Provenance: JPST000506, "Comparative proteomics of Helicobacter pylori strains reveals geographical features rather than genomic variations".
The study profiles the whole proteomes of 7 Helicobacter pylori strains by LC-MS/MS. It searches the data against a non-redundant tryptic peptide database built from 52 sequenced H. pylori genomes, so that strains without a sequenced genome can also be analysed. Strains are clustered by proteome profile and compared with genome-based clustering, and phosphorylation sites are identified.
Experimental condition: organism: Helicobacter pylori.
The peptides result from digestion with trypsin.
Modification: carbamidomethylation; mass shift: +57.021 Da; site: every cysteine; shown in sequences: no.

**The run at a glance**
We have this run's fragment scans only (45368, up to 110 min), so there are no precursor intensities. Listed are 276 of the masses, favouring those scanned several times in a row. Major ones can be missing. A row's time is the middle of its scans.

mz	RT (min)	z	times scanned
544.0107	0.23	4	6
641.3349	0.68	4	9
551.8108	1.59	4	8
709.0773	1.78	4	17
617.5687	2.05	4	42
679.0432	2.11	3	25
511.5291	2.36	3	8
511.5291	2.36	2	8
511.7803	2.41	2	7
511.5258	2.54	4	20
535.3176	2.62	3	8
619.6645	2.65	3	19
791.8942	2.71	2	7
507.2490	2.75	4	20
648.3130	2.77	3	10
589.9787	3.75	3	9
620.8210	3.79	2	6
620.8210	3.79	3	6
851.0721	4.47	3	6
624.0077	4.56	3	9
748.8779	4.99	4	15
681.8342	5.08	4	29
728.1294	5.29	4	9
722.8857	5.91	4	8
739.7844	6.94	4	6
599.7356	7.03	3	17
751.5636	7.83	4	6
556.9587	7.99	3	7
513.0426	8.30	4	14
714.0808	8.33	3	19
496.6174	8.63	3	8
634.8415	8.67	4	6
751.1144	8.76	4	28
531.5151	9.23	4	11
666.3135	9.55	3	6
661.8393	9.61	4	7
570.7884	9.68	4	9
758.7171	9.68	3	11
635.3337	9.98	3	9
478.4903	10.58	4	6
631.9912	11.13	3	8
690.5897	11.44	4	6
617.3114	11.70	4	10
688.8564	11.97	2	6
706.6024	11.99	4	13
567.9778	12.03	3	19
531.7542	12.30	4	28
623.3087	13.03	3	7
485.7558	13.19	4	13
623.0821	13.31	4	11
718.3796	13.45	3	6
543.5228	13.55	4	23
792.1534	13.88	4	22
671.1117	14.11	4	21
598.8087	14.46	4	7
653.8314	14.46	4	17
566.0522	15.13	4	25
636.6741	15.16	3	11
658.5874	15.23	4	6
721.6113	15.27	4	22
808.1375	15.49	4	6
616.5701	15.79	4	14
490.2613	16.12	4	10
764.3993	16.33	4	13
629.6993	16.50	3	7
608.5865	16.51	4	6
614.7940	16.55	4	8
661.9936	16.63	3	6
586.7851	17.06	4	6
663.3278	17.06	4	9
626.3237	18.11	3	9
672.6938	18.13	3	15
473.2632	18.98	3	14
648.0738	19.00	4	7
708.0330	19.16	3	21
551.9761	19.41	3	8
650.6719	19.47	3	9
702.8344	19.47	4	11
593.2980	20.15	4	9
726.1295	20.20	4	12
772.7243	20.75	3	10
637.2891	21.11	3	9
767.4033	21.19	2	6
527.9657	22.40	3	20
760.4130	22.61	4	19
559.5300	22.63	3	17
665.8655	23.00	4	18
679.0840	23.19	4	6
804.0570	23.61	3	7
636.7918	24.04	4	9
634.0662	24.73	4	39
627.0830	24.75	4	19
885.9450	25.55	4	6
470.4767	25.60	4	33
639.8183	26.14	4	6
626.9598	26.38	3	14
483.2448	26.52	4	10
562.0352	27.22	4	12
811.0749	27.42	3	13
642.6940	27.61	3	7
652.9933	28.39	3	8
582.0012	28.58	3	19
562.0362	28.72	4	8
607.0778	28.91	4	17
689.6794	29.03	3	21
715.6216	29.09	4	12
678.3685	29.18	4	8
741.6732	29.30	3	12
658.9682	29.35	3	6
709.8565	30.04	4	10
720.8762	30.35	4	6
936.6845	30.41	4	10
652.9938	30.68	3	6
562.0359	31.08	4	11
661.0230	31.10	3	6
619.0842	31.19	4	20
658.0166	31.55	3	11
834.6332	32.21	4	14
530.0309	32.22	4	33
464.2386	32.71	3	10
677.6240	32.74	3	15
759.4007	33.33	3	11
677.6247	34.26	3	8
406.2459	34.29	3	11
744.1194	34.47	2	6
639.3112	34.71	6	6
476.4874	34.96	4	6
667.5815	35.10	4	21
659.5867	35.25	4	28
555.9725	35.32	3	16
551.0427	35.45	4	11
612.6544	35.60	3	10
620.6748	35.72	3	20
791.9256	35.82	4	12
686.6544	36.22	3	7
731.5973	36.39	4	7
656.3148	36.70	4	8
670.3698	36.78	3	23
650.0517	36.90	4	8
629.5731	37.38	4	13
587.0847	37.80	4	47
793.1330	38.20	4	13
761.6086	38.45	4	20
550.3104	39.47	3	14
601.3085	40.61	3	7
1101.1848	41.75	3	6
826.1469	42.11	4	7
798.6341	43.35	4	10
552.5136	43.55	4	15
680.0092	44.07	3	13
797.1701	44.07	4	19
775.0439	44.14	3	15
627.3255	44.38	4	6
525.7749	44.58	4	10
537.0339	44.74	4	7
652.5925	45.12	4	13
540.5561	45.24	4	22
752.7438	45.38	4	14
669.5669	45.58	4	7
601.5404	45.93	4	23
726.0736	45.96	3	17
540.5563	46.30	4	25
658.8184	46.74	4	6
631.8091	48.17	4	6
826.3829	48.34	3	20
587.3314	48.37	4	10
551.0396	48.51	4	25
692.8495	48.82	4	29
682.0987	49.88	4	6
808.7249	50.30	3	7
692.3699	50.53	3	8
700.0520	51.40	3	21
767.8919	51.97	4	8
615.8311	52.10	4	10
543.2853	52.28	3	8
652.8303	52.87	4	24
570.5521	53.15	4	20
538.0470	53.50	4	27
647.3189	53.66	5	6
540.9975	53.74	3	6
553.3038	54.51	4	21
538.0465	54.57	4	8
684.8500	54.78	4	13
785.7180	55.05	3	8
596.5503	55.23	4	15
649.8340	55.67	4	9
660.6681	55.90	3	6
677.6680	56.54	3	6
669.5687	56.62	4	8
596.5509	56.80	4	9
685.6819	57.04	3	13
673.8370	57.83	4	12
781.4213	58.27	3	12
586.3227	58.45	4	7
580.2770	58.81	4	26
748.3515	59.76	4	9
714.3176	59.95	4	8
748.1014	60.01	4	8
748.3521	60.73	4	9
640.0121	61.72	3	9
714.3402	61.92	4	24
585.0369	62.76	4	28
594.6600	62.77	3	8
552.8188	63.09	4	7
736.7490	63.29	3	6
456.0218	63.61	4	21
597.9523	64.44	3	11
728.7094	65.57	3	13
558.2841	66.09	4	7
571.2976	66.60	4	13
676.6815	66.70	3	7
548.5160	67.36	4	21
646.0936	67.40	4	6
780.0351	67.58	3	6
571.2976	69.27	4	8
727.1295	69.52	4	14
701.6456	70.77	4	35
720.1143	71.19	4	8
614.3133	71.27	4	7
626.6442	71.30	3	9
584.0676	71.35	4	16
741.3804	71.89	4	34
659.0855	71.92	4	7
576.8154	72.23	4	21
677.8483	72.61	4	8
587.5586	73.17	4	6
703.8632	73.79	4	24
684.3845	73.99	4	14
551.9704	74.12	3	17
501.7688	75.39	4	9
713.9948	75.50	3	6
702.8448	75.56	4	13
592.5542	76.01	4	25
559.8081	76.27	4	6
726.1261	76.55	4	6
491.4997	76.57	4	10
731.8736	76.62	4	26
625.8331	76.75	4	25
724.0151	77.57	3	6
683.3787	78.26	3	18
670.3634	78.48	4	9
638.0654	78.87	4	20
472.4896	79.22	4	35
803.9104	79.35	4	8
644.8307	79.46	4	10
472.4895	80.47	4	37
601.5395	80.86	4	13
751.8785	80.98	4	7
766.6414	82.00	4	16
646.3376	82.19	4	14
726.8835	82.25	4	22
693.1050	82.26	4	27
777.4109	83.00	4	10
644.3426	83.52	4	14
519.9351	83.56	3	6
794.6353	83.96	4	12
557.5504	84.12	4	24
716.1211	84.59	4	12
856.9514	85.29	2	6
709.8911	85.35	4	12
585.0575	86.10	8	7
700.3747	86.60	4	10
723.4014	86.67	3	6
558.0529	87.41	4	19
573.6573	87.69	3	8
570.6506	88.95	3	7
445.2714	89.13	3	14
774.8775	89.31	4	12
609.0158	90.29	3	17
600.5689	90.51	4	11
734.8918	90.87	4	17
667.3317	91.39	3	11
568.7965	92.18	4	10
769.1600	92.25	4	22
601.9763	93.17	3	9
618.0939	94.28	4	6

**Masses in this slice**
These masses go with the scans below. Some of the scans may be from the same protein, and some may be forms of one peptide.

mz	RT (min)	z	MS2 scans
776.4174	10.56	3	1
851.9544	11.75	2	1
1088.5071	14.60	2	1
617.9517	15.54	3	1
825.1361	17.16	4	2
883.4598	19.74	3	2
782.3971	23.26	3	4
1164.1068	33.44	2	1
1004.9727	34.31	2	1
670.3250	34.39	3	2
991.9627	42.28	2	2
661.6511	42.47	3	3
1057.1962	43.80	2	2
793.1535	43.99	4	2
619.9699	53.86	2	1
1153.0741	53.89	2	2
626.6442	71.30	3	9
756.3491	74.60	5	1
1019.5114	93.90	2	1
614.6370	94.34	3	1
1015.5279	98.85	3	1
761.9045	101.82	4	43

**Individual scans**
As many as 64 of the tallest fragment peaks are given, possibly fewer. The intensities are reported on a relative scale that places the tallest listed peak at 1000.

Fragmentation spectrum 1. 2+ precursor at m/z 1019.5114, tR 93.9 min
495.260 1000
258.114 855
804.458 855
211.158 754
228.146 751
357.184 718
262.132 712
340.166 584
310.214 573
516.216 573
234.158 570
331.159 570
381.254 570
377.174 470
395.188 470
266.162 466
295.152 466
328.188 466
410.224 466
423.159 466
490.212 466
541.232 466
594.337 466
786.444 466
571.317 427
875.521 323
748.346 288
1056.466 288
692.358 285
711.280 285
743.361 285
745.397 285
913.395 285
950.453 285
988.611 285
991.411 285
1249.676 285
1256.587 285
ID: NLEDSMVNFLAPLVFNSK
Confidence: 0.90
Source protein: Flagellar assembly factor FliW 1 (fliW1, O25769)
Ion assignments: b2+ at 228.146, y2+ at 234.158, int PLV at 310.214, y3-NH3+ at 331.159, b3-NH3+ at 340.166, b3+ at 357.184, int APLV at 381.254, y4+ at 495.260, b5-H2O+ at 541.232, y5+ at 594.337, y7-H2O+ at 786.444, y7+ at 804.458, y8+ at 875.521, y9+ at 988.611, y11+ at 1249.676

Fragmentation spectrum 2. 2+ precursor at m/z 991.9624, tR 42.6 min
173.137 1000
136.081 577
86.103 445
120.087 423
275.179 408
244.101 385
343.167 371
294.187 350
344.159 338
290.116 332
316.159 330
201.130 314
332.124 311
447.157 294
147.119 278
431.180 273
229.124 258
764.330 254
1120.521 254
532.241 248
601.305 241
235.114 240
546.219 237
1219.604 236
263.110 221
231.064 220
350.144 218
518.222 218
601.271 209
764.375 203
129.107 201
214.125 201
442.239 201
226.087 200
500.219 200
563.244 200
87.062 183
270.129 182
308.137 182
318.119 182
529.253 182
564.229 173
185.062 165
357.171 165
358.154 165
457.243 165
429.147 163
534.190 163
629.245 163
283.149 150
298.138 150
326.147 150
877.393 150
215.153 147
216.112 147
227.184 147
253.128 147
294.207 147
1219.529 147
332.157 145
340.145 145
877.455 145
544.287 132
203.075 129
ID: SLDDFSVVNEIYGSYFK
Confidence: 0.98
Source protein: RidA family protein (F7218_04450, A0A0L0PCU3)
Ion assignments: y1-H2O+ at 129.107, y1+ at 147.119, a2+ at 173.137, b2+ at 201.130, y2+ at 294.187, b3-H2O+ at 298.138, b3+ at 316.159, b4+ at 431.180, y3+ at 457.243, y4+ at 544.287, y5+ at 601.305, b7+ at 764.330, y6+ at 764.375, y7+ at 877.455, y9+ at 1120.521, b11+ at 1219.604

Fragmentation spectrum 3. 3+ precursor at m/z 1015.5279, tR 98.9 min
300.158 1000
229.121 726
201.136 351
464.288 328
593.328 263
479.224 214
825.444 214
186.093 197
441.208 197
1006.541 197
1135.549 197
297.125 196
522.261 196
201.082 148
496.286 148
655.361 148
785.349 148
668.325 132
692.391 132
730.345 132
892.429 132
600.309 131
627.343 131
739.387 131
ID: DIAVLTGGQVISEELGLTLENAEVEFLGK
Confidence: 0.45
Next best: DIAILTGGQVISEELGLSLENAEVEFLGK [0.45]
Another sequence also explains some of the peaks.
Source protein: a variant or close relative of Chaperonin GroEL (groEL, P42383), if the peptide is right
Ion assignments for the leading candidate: b2+ at 229.121, b3+ at 300.158, y4+ at 464.288, y5+ at 593.328, y6+ at 692.391, y9+ at 1006.541, y10+ at 1135.549

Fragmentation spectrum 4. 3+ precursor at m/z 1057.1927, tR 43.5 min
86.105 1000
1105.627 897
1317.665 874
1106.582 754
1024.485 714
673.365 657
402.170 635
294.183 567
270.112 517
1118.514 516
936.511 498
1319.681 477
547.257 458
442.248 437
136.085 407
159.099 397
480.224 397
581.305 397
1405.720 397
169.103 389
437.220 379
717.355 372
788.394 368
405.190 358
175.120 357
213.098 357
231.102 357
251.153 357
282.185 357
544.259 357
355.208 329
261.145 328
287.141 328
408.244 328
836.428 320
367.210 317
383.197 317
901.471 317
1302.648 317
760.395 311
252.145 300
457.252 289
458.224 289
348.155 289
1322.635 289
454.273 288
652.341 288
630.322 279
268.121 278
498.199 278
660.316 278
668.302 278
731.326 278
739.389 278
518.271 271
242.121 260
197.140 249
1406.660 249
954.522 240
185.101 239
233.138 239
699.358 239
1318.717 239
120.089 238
ID: AIGPYSQAIATNDLVFVSGQLGIDASTGEFK
Confidence: 0.90
Source protein: RidA family protein (F7218_04450, A0A0L0PCU3)
Ion assignments: y2+ at 294.183, y5+ at 581.305, y6+ at 668.302, b7-H2O+ at 699.358, b7+ at 717.355, y7+ at 739.389, a8+ at 760.395, b8+ at 788.394, b9+ at 901.471, b10-H2O+ at 954.522, y10+ at 1024.485, b13+ at 1302.648, y13+ at 1322.635

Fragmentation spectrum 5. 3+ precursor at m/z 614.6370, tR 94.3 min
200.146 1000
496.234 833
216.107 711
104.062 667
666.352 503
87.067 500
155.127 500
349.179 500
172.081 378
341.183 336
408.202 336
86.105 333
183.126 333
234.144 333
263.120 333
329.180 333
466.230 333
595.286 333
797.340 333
ID: NLTNLMLNMMAVFDSK
Confidence: 0.90
Source protein: Outer membrane beta-barrel protein (HG562_07210, A0AAE7TRR2)
Ion assignments: a2+ at 200.146, y2+ at 234.144, b3+ at 329.180, y3+ at 349.179, y4+ at 496.234, y5+ at 595.286, y6+ at 666.352

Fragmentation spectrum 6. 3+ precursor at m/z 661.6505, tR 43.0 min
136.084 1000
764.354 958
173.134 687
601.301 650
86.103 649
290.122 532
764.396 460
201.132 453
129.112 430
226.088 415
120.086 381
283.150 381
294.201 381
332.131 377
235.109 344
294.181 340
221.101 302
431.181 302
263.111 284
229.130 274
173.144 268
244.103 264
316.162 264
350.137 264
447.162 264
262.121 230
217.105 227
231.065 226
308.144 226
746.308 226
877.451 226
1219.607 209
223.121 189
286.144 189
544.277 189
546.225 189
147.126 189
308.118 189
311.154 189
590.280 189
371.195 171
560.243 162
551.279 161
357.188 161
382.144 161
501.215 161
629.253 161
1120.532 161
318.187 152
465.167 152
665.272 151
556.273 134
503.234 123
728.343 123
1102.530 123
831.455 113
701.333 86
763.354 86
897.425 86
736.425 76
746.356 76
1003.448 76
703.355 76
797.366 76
Same neutral mass as scan 2, at another charge and at about the same time. Shared peaks include that scan's b3+, b4+, b11+, y2+, y4+, y5+, y7+ and y9+.
ID: SLDDFSVVNEIYGSYFK
Confidence: 0.99
Source protein: RidA family protein (F7218_04450, A0A0L0PCU3)
Ion assignments: a2+ at 173.134, b2+ at 201.132, y3++ at 229.130, y2+ at 294.181, b3+ at 316.162, int DFS-H2O at 332.131, int DFS at 350.137, b4+ at 431.181, int DDFS at 465.167, y4+ at 544.277, b5-H2O+ at 560.243, y5+ at 601.301, b6+ at 665.272, y12++ at 703.355, b7-H2O+ at 746.356, b7+ at 764.354, y7+ at 877.451, y9-H2O+ at 1102.530, y9+ at 1120.532, b11+ at 1219.607

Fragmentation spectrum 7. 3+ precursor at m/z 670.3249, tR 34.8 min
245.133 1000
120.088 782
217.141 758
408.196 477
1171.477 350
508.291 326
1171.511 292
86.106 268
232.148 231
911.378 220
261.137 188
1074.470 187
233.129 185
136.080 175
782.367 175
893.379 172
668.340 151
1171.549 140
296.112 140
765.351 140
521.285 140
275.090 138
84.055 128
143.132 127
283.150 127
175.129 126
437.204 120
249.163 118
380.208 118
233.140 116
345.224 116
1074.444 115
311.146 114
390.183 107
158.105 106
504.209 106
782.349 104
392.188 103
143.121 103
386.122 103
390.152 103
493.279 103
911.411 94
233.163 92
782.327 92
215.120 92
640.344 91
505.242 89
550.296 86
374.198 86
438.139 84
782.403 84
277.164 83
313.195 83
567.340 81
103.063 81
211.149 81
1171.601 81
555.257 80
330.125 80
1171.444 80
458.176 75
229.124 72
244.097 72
ID: GLFPFYIPYENCYLGR
Confidence: 0.99
Source protein: Valyl-tRNA synthetase (F7209_03260, A0ABD6HI91)
Ion assignments: a2+ at 143.121, y2-NH3+ at 215.120, y2+ at 232.148, y3+ at 345.224, y4+ at 508.291, y5+ at 668.340, y6-NH3+ at 765.351, y6+ at 782.367, y7-H2O+ at 893.379, y7+ at 911.411, y8+ at 1074.470, y9+ at 1171.511

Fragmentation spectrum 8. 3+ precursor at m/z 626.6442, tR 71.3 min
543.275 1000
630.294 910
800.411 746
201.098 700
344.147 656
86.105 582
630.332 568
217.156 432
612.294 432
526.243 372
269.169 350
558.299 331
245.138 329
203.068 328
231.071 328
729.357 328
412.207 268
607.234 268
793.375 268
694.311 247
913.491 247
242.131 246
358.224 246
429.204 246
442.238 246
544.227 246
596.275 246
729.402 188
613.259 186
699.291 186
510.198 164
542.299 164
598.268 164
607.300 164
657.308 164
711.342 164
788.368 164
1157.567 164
ID: DDLAEIMLLAVSPGMM[Oxidation]R
Confidence: 0.45
Next best: DDLAEIMLLAVSPGM[Oxidation]MR [0.45]
Same sequence; the site is what is uncertain.
Source protein: Urease accessory protein UreH (ureH, Q09067)
Ion assignments for the leading candidate: a2+ at 203.068, b2+ at 231.071, b3+ at 344.147, y4+ at 510.198, y5-CH4SO+ at 543.275, b5+ at 544.227, b6+ at 657.308, y6+ at 694.311, b7+ at 788.368, y7+ at 793.375, y8-CH4SO+ at 800.411, y9-CH4SO+ at 913.491

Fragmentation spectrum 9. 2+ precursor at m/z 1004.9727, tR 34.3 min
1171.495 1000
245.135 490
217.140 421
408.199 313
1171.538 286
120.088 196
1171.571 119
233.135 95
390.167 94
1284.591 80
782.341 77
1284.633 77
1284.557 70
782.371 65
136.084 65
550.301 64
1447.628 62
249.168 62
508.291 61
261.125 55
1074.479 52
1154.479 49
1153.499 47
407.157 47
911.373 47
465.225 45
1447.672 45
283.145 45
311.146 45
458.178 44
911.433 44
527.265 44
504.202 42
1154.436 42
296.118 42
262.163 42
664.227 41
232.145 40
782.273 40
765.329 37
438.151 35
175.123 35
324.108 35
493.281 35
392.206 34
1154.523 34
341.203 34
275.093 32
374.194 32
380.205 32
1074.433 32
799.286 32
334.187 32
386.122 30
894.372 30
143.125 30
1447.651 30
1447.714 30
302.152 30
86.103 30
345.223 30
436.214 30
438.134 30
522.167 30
Same neutral mass as scan 7, in a different charge state and at about the same time. Recurring here: scan 7's y2+, y3+, y4+, y6+ and y8+.
ID: GLFPFYIPYENCYLGR
Confidence: 0.99
Source protein: Valyl-tRNA synthetase (F7209_03260, A0ABD6HI91)
Ion assignments: a2+ at 143.125, y1+ at 175.123, y2+ at 232.145, y3+ at 345.223, y4+ at 508.291, y6-NH3+ at 765.329, y6+ at 782.371, y7-NH3+ at 894.372, y7+ at 911.433, y8+ at 1074.479, y9-H2O+ at 1153.499, y9-NH3+ at 1154.479, y9+ at 1171.538, y10+ at 1284.591, y11+ at 1447.672

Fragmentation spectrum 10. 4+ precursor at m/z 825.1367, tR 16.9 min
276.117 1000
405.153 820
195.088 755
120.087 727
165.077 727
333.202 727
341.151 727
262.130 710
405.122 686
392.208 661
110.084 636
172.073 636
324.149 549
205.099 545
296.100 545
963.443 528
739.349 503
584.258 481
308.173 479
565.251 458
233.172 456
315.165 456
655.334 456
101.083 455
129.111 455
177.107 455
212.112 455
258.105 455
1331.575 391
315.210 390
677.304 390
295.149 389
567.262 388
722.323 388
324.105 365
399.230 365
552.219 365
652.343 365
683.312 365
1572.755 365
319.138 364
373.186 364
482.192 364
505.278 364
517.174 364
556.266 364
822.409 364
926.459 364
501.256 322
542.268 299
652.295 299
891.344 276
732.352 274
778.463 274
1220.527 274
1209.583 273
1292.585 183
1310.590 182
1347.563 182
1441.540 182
ID: M[Oxidation]QEFLGFGVVGNFAGHLEQAGESHSFINMK
Confidence: 0.90
Source protein: Valyl-tRNA synthetase (F7209_03260, A0ABD6HI91)
Ion assignments: b3-CH4SO+ at 341.151, y3+ at 392.208, b3+ at 405.153, y4+ at 505.278, b4+ at 552.219, y5+ at 652.343, b6+ at 722.323, y13++ at 739.349, y8+ at 963.443, y11+ at 1220.527, y12-NH3+ at 1331.575, y14-H2O+ at 1572.755

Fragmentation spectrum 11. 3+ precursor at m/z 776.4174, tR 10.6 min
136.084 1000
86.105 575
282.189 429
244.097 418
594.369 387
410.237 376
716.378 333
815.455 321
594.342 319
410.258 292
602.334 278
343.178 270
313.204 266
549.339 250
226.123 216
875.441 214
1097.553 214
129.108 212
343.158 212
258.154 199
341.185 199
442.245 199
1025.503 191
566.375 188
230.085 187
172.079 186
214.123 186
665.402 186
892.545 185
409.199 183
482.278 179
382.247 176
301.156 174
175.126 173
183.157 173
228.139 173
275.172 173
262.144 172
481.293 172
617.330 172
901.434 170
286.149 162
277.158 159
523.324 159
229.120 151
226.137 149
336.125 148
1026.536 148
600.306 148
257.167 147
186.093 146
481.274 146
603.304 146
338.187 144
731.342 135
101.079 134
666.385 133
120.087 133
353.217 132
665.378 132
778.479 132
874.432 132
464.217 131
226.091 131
ID: APLAQIAINAGYDGGVVVNEVQK as its M+1 isotope
Confidence: 0.90
Source protein: a variant or close relative of Chaperonin GroEL (groEL, P42383)
Ion assignments: int GGV at 214.123, y2-NH3+ at 258.154, y2+ at 275.172, b3+ at 282.189, int GYD at 336.125, int VNE at 343.158, b4+ at 353.217, int PLAQ at 410.237, b5+ at 481.274, int PLAQI at 523.324, a6+ at 566.375, b6+ at 594.369, y5-NH3+ at 600.306, y5+ at 617.330, b7+ at 665.402, y6+ at 716.378, b8+ at 778.479, y7+ at 815.455, b9+ at 892.545

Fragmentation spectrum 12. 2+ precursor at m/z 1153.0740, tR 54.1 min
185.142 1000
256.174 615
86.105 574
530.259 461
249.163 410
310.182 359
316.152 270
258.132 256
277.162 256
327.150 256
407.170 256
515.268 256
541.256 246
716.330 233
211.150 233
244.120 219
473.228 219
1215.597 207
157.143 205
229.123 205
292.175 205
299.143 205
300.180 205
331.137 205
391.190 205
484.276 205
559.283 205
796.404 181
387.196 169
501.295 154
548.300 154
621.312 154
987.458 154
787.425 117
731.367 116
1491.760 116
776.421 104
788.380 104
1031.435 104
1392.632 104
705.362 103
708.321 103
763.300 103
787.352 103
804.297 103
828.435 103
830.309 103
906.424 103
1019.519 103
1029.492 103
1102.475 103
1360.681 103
ID: ALALDSGSVLYLDSLAWGYYK
Confidence: 0.99
Source protein: ATP-dependent nuclease subunit B (HGK51_01415, A0ABD7CC44)
Ion assignments: b3+ at 256.174, y2+ at 310.182, int LDS at 316.152, int WGY at 407.170, y3+ at 473.228, b5+ at 484.276, y4+ at 530.259, y5+ at 716.330, y6+ at 787.352, y13-NH3++ at 787.425, b9-H2O+ at 796.404, y8+ at 987.458, y10+ at 1215.597, y11-H2O+ at 1360.681, y12+ at 1491.760

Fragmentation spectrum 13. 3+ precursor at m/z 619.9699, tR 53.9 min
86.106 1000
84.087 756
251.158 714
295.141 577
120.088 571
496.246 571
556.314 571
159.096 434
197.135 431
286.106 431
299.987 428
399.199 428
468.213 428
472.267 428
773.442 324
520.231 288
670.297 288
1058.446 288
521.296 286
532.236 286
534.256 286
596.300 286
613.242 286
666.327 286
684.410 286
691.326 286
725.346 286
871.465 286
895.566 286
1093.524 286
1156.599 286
ID: NLTNLMLNMM[Oxidation]AVFDSK
Confidence: 0.55
Next best: NLTNLMLNM[Oxidation]MAVFDSK [0.30]; none of these [0.15]
Same sequence; the site is what is uncertain.
Source protein: Outer membrane beta-barrel protein (HG562_07210, A0AAE7TRR2)
Ion assignments for the leading candidate: y4+ at 496.246, b5+ at 556.314, y6+ at 666.327, b6-NH3+ at 670.297, y9+ at 1058.446

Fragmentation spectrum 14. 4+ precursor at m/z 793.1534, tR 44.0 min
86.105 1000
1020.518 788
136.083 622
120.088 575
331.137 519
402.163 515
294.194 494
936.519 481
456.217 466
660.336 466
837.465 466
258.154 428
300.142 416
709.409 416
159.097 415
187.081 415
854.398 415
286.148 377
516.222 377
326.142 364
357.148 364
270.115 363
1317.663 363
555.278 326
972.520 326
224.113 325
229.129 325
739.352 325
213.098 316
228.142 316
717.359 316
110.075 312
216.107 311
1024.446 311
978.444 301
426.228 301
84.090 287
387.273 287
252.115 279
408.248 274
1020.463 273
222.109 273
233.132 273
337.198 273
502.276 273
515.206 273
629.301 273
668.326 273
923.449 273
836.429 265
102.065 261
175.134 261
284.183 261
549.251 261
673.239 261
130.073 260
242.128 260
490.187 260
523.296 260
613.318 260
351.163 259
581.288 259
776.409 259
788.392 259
ID: AIGPYSQAIATNDLVFVSGQLGIDASTGEFK
Confidence: 0.90
Source protein: RidA family protein (F7218_04450, A0A0L0PCU3)
Ion assignments: y6-NH3++ at 326.142, b5+ at 502.276, y5+ at 581.288, y6+ at 668.326, b7+ at 717.359, y7+ at 739.352, b8+ at 788.392, y8+ at 854.398, b10+ at 972.520

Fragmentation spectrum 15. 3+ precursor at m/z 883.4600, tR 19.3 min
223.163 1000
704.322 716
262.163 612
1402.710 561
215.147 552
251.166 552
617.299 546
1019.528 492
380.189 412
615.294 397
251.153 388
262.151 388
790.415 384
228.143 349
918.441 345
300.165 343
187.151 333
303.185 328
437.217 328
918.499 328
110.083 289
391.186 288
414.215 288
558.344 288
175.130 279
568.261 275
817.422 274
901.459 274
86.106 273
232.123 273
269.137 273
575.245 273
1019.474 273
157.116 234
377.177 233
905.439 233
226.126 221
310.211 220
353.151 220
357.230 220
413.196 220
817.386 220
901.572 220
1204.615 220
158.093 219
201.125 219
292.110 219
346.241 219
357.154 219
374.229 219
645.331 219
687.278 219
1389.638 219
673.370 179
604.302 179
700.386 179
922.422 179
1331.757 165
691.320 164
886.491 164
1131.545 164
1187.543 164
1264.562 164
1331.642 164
ID: TLIDVGLGYITLGQNATTLSGGEAQR
Confidence: 0.90
Source protein: UvrABC system protein A (uvrA, Q9ZLD6)
Ion assignments: y1-NH3+ at 158.093, a2+ at 187.151, b2+ at 215.147, y2+ at 303.185, b3-H2O+ at 310.211, y3+ at 374.229, y6+ at 617.299, y7+ at 704.322, y8+ at 817.422, y9-NH3+ at 901.459, y9+ at 918.441, y10+ at 1019.528, y12-NH3+ at 1187.543, y12+ at 1204.615, y14+ at 1389.638

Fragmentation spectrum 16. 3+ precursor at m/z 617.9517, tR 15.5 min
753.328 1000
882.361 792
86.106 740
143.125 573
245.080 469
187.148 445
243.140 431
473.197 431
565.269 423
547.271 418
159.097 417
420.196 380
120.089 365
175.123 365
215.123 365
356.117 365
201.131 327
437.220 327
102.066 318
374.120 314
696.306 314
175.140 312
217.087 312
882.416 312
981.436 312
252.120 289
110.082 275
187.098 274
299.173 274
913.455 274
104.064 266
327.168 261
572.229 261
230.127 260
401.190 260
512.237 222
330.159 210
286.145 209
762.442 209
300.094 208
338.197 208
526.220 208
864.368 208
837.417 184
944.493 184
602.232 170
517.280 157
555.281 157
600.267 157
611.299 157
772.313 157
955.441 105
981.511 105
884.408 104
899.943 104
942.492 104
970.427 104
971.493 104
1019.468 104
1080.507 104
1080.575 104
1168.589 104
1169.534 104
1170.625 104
ID: GIEDELDVVEGMQFDR
Confidence: 0.99
Source protein: Chaperonin GroEL (groEL, P42383)
Ion assignments: int EDE at 374.120, y3+ at 437.220, b5-H2O+ at 526.220, y4+ at 565.269, y5+ at 696.306, y6+ at 753.328, b7+ at 772.313, y7-H2O+ at 864.368, y7+ at 882.361, y8+ at 981.436, y9+ at 1080.507

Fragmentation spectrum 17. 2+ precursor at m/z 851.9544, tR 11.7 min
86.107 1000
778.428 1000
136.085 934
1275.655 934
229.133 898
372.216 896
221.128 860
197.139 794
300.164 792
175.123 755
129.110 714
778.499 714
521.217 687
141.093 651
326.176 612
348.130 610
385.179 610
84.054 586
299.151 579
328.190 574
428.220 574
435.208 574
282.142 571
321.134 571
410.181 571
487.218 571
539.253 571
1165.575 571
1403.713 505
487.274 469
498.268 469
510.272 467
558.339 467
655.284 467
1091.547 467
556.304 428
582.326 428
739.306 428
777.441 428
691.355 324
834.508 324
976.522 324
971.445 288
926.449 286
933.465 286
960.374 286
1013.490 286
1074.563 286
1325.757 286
ID: N[Deamidated]AIQAINEAISSTLTR
Confidence: 0.60
Next best: NAIQAINEAISSTLTR as its M+1 isotope [0.15]; none of these [0.25]
A deamidated peptide is hard to tell from a heavier isotope of the unmodified one.
Source protein: a variant or close relative of Protein translocase subunit SecF (secF, Q9ZJ65), if the peptide is right
Ion assignments for the leading candidate: immonium R at 129.110, y1+ at 175.123, b3-H2O+ at 282.142, b3+ at 300.164, y3-NH3+ at 372.216, b4+ at 428.220, y7+ at 777.441, b9+ at 926.449, y10-NH3+ at 1074.563, y10+ at 1091.547, y12+ at 1275.655, y13+ at 1403.713

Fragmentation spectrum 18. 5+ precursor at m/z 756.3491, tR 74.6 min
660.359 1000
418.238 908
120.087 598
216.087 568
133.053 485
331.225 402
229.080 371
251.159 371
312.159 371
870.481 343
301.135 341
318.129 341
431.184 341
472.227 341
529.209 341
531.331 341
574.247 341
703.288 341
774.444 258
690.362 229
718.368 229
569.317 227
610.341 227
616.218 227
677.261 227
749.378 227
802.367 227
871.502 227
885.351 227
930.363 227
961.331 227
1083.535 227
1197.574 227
ID: TTDMNNMCMFDGYTHYLNLVLVNCPIELSGVR
Confidence: 0.60
Next best: none of these [0.40]
Source protein: a variant or close relative of Urease accessory protein UreH (ureH, Q09067), if the peptide is right
Ion assignments: b3+ at 318.129, y4+ at 418.238, y5+ at 531.331, y6+ at 660.359, b6+ at 677.261, y8+ at 870.481

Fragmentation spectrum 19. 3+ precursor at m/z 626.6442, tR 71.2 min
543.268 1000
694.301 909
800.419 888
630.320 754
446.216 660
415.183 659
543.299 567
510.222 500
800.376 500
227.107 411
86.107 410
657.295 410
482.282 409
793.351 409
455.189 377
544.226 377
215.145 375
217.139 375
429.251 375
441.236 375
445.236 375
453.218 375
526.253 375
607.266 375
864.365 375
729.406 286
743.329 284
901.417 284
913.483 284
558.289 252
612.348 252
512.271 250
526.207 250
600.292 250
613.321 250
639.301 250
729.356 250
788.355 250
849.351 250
ID: DDLAEIMLLAVSPGMM[Oxidation]R
Confidence: 0.55
Next best: DDLAEIMLLAVSPGM[Oxidation]MR [0.40]
Same sequence; the site is what is uncertain.
Source protein: Urease accessory protein UreH (ureH, Q09067)
Ion assignments for the leading candidate: y3++ at 227.107, b4+ at 415.183, int MLLA at 429.251, y4-CH4SO+ at 446.216, y4+ at 510.222, y14+++ at 512.271, b5-H2O+ at 526.207, y5-CH4SO+ at 543.268, b5+ at 544.226, y5+ at 607.266, b6-H2O+ at 639.301, b6+ at 657.295, y6+ at 694.301, b7+ at 788.355, y7+ at 793.351, y8-CH4SO+ at 800.419, b8+ at 901.417, y9-CH4SO+ at 913.483

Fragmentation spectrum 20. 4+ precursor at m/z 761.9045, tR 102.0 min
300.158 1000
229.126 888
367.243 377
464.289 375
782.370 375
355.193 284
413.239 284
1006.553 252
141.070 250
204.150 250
ID: DIAILTGGQVISEELGLSLENAEVEFLGK
Confidence: 0.55
Next best: none of these [0.45]
Source protein: Chaperonin GroEL (groEL, P42383), if the peptide is right
Ion assignments: b2+ at 229.126, b3+ at 300.158, b4+ at 413.239, y4+ at 464.289, y9+ at 1006.553

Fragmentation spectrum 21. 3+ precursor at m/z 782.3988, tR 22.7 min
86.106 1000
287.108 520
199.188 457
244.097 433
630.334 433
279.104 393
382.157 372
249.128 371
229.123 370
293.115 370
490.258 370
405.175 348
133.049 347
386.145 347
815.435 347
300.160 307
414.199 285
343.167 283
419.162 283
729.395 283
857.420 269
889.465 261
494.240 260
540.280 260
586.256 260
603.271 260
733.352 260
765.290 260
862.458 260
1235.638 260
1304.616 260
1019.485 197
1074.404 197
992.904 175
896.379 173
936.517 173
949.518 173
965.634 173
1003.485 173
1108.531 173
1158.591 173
ID: no confident match

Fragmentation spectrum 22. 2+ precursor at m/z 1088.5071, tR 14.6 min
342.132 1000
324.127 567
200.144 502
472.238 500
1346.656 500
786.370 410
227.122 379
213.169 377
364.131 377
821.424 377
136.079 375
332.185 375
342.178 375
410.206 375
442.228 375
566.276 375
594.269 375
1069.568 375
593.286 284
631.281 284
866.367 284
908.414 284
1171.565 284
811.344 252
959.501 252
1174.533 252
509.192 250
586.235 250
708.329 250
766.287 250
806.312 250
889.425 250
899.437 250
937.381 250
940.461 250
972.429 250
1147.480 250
ID: NLNPEDFYNGLLGYGFSQK
Confidence: 0.90
Source protein: Cell division protein FstI (BIZ48_02280, A0A1Q9JAI1)
Ion assignments: a2+ at 200.144, b3+ at 342.178, y5+ at 566.276, int PEDFYN at 766.287, y7+ at 786.370, y8+ at 899.437, y10+ at 1069.568, b10-NH3+ at 1147.480, y12+ at 1346.656

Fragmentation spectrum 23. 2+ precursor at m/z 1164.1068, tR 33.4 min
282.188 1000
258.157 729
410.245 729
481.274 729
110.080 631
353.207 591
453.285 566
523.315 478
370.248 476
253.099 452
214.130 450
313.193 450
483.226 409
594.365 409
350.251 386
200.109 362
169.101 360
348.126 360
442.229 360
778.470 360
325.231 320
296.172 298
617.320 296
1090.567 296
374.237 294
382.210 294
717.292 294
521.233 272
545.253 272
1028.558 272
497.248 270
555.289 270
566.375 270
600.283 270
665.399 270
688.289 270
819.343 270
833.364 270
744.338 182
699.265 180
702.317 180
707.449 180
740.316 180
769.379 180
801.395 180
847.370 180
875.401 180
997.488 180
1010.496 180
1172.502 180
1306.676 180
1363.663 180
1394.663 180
ID: APLAQIAINAGYDGGVVVNEVEK
Confidence: 0.90
Source protein: Chaperonin GroEL (groEL, P42383)
Ion assignments: b2+ at 169.101, b3+ at 282.188, b4+ at 353.207, int PLAQ at 410.245, int VVNE at 442.229, a5+ at 453.285, b5+ at 481.274, a6+ at 566.375, b6+ at 594.365, y5-H2O+ at 600.283, b7+ at 665.399, b8+ at 778.470, b15-H2O+ at 1394.663

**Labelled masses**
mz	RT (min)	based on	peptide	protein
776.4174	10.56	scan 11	APLAQIAINAGYDGGVVVNEVQK as its M+1 isotope	a variant or close relative of groEL
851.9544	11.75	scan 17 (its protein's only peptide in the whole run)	N[Deamidated]AIQAINEAISSTLTR (uncertain)	a variant or close relative of secF, if the peptide is right (rests on one peptide)
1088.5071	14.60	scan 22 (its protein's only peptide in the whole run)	NLNPEDFYNGLLGYGFSQK	Cell division protein FstI (A0A1Q9JAI1) (rests on one peptide)
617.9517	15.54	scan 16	GIEDELDVVEGMQFDR	groEL
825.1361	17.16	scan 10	M[Oxidation]QEFLGFGVVGNFAGHLEQAGESHSFINMK	Valyl-tRNA synthetase (A0ABD6HI91)
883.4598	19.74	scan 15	TLIDVGLGYITLGQNATTLSGGEAQR	uvrA
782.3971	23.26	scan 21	not assigned	-
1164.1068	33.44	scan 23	APLAQIAINAGYDGGVVVNEVEK	groEL
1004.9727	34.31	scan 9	GLFPFYIPYENCYLGR	Valyl-tRNA synthetase (A0ABD6HI91)
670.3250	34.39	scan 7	GLFPFYIPYENCYLGR	Valyl-tRNA synthetase (A0ABD6HI91)
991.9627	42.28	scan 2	SLDDFSVVNEIYGSYFK	RidA family protein (A0A0L0PCU3)
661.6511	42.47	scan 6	SLDDFSVVNEIYGSYFK	RidA family protein (A0A0L0PCU3)
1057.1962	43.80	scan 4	AIGPYSQAIATNDLVFVSGQLGIDASTGEFK	RidA family protein (A0A0L0PCU3)
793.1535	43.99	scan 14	AIGPYSQAIATNDLVFVSGQLGIDASTGEFK	RidA family protein (A0A0L0PCU3)
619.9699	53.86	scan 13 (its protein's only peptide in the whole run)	NLTNLMLNMM[Oxidation]AVFDSK (site uncertain)	Outer membrane beta-barrel protein (A0AAE7TRR2) (rests on one peptide)
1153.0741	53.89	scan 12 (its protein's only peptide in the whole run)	ALALDSGSVLYLDSLAWGYYK	ATP-dependent nuclease subunit B (A0ABD7CC44) (rests on one peptide)
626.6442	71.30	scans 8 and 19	DDLAEIMLLAVSPGMM[Oxidation]R (site uncertain)	ureH
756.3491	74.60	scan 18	TTDMNNMCMFDGYTHYLNLVLVNCPIELSGVR (uncertain)	a variant or close relative of ureH, if the peptide is right
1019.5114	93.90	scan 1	NLEDSMVNFLAPLVFNSK	fliW1
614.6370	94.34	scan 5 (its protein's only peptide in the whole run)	NLTNLMLNMMAVFDSK	Outer membrane beta-barrel protein (A0AAE7TRR2) (rests on one peptide)
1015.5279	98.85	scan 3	DIAVLTGGQVISEELGLTLENAEVEFLGK (only a guess)	a variant or close relative of groEL, if the peptide is right
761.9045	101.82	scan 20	DIAILTGGQVISEELGLSLENAEVEFLGK (uncertain)	groEL, if the peptide is right

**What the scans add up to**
- Scans 2, 4, 6 and 14: 2 peptides of RidA family protein (F7218_04450, A0A0L0PCU3). These scans cover residues 13-43 and 81-97 of its 125 residues.
- Scans 7, 9 and 10: 2 peptides of Valyl-tRNA synthetase (F7209_03260, A0ABD6HI91). These scans cover residues 1-30 and 39-54 of its 275 residues.
- Scans 11, 16 and 23: 3 peptides of Chaperonin GroEL (groEL, P42383) or of its close relatives. Scans 3 and 20 may belong here too.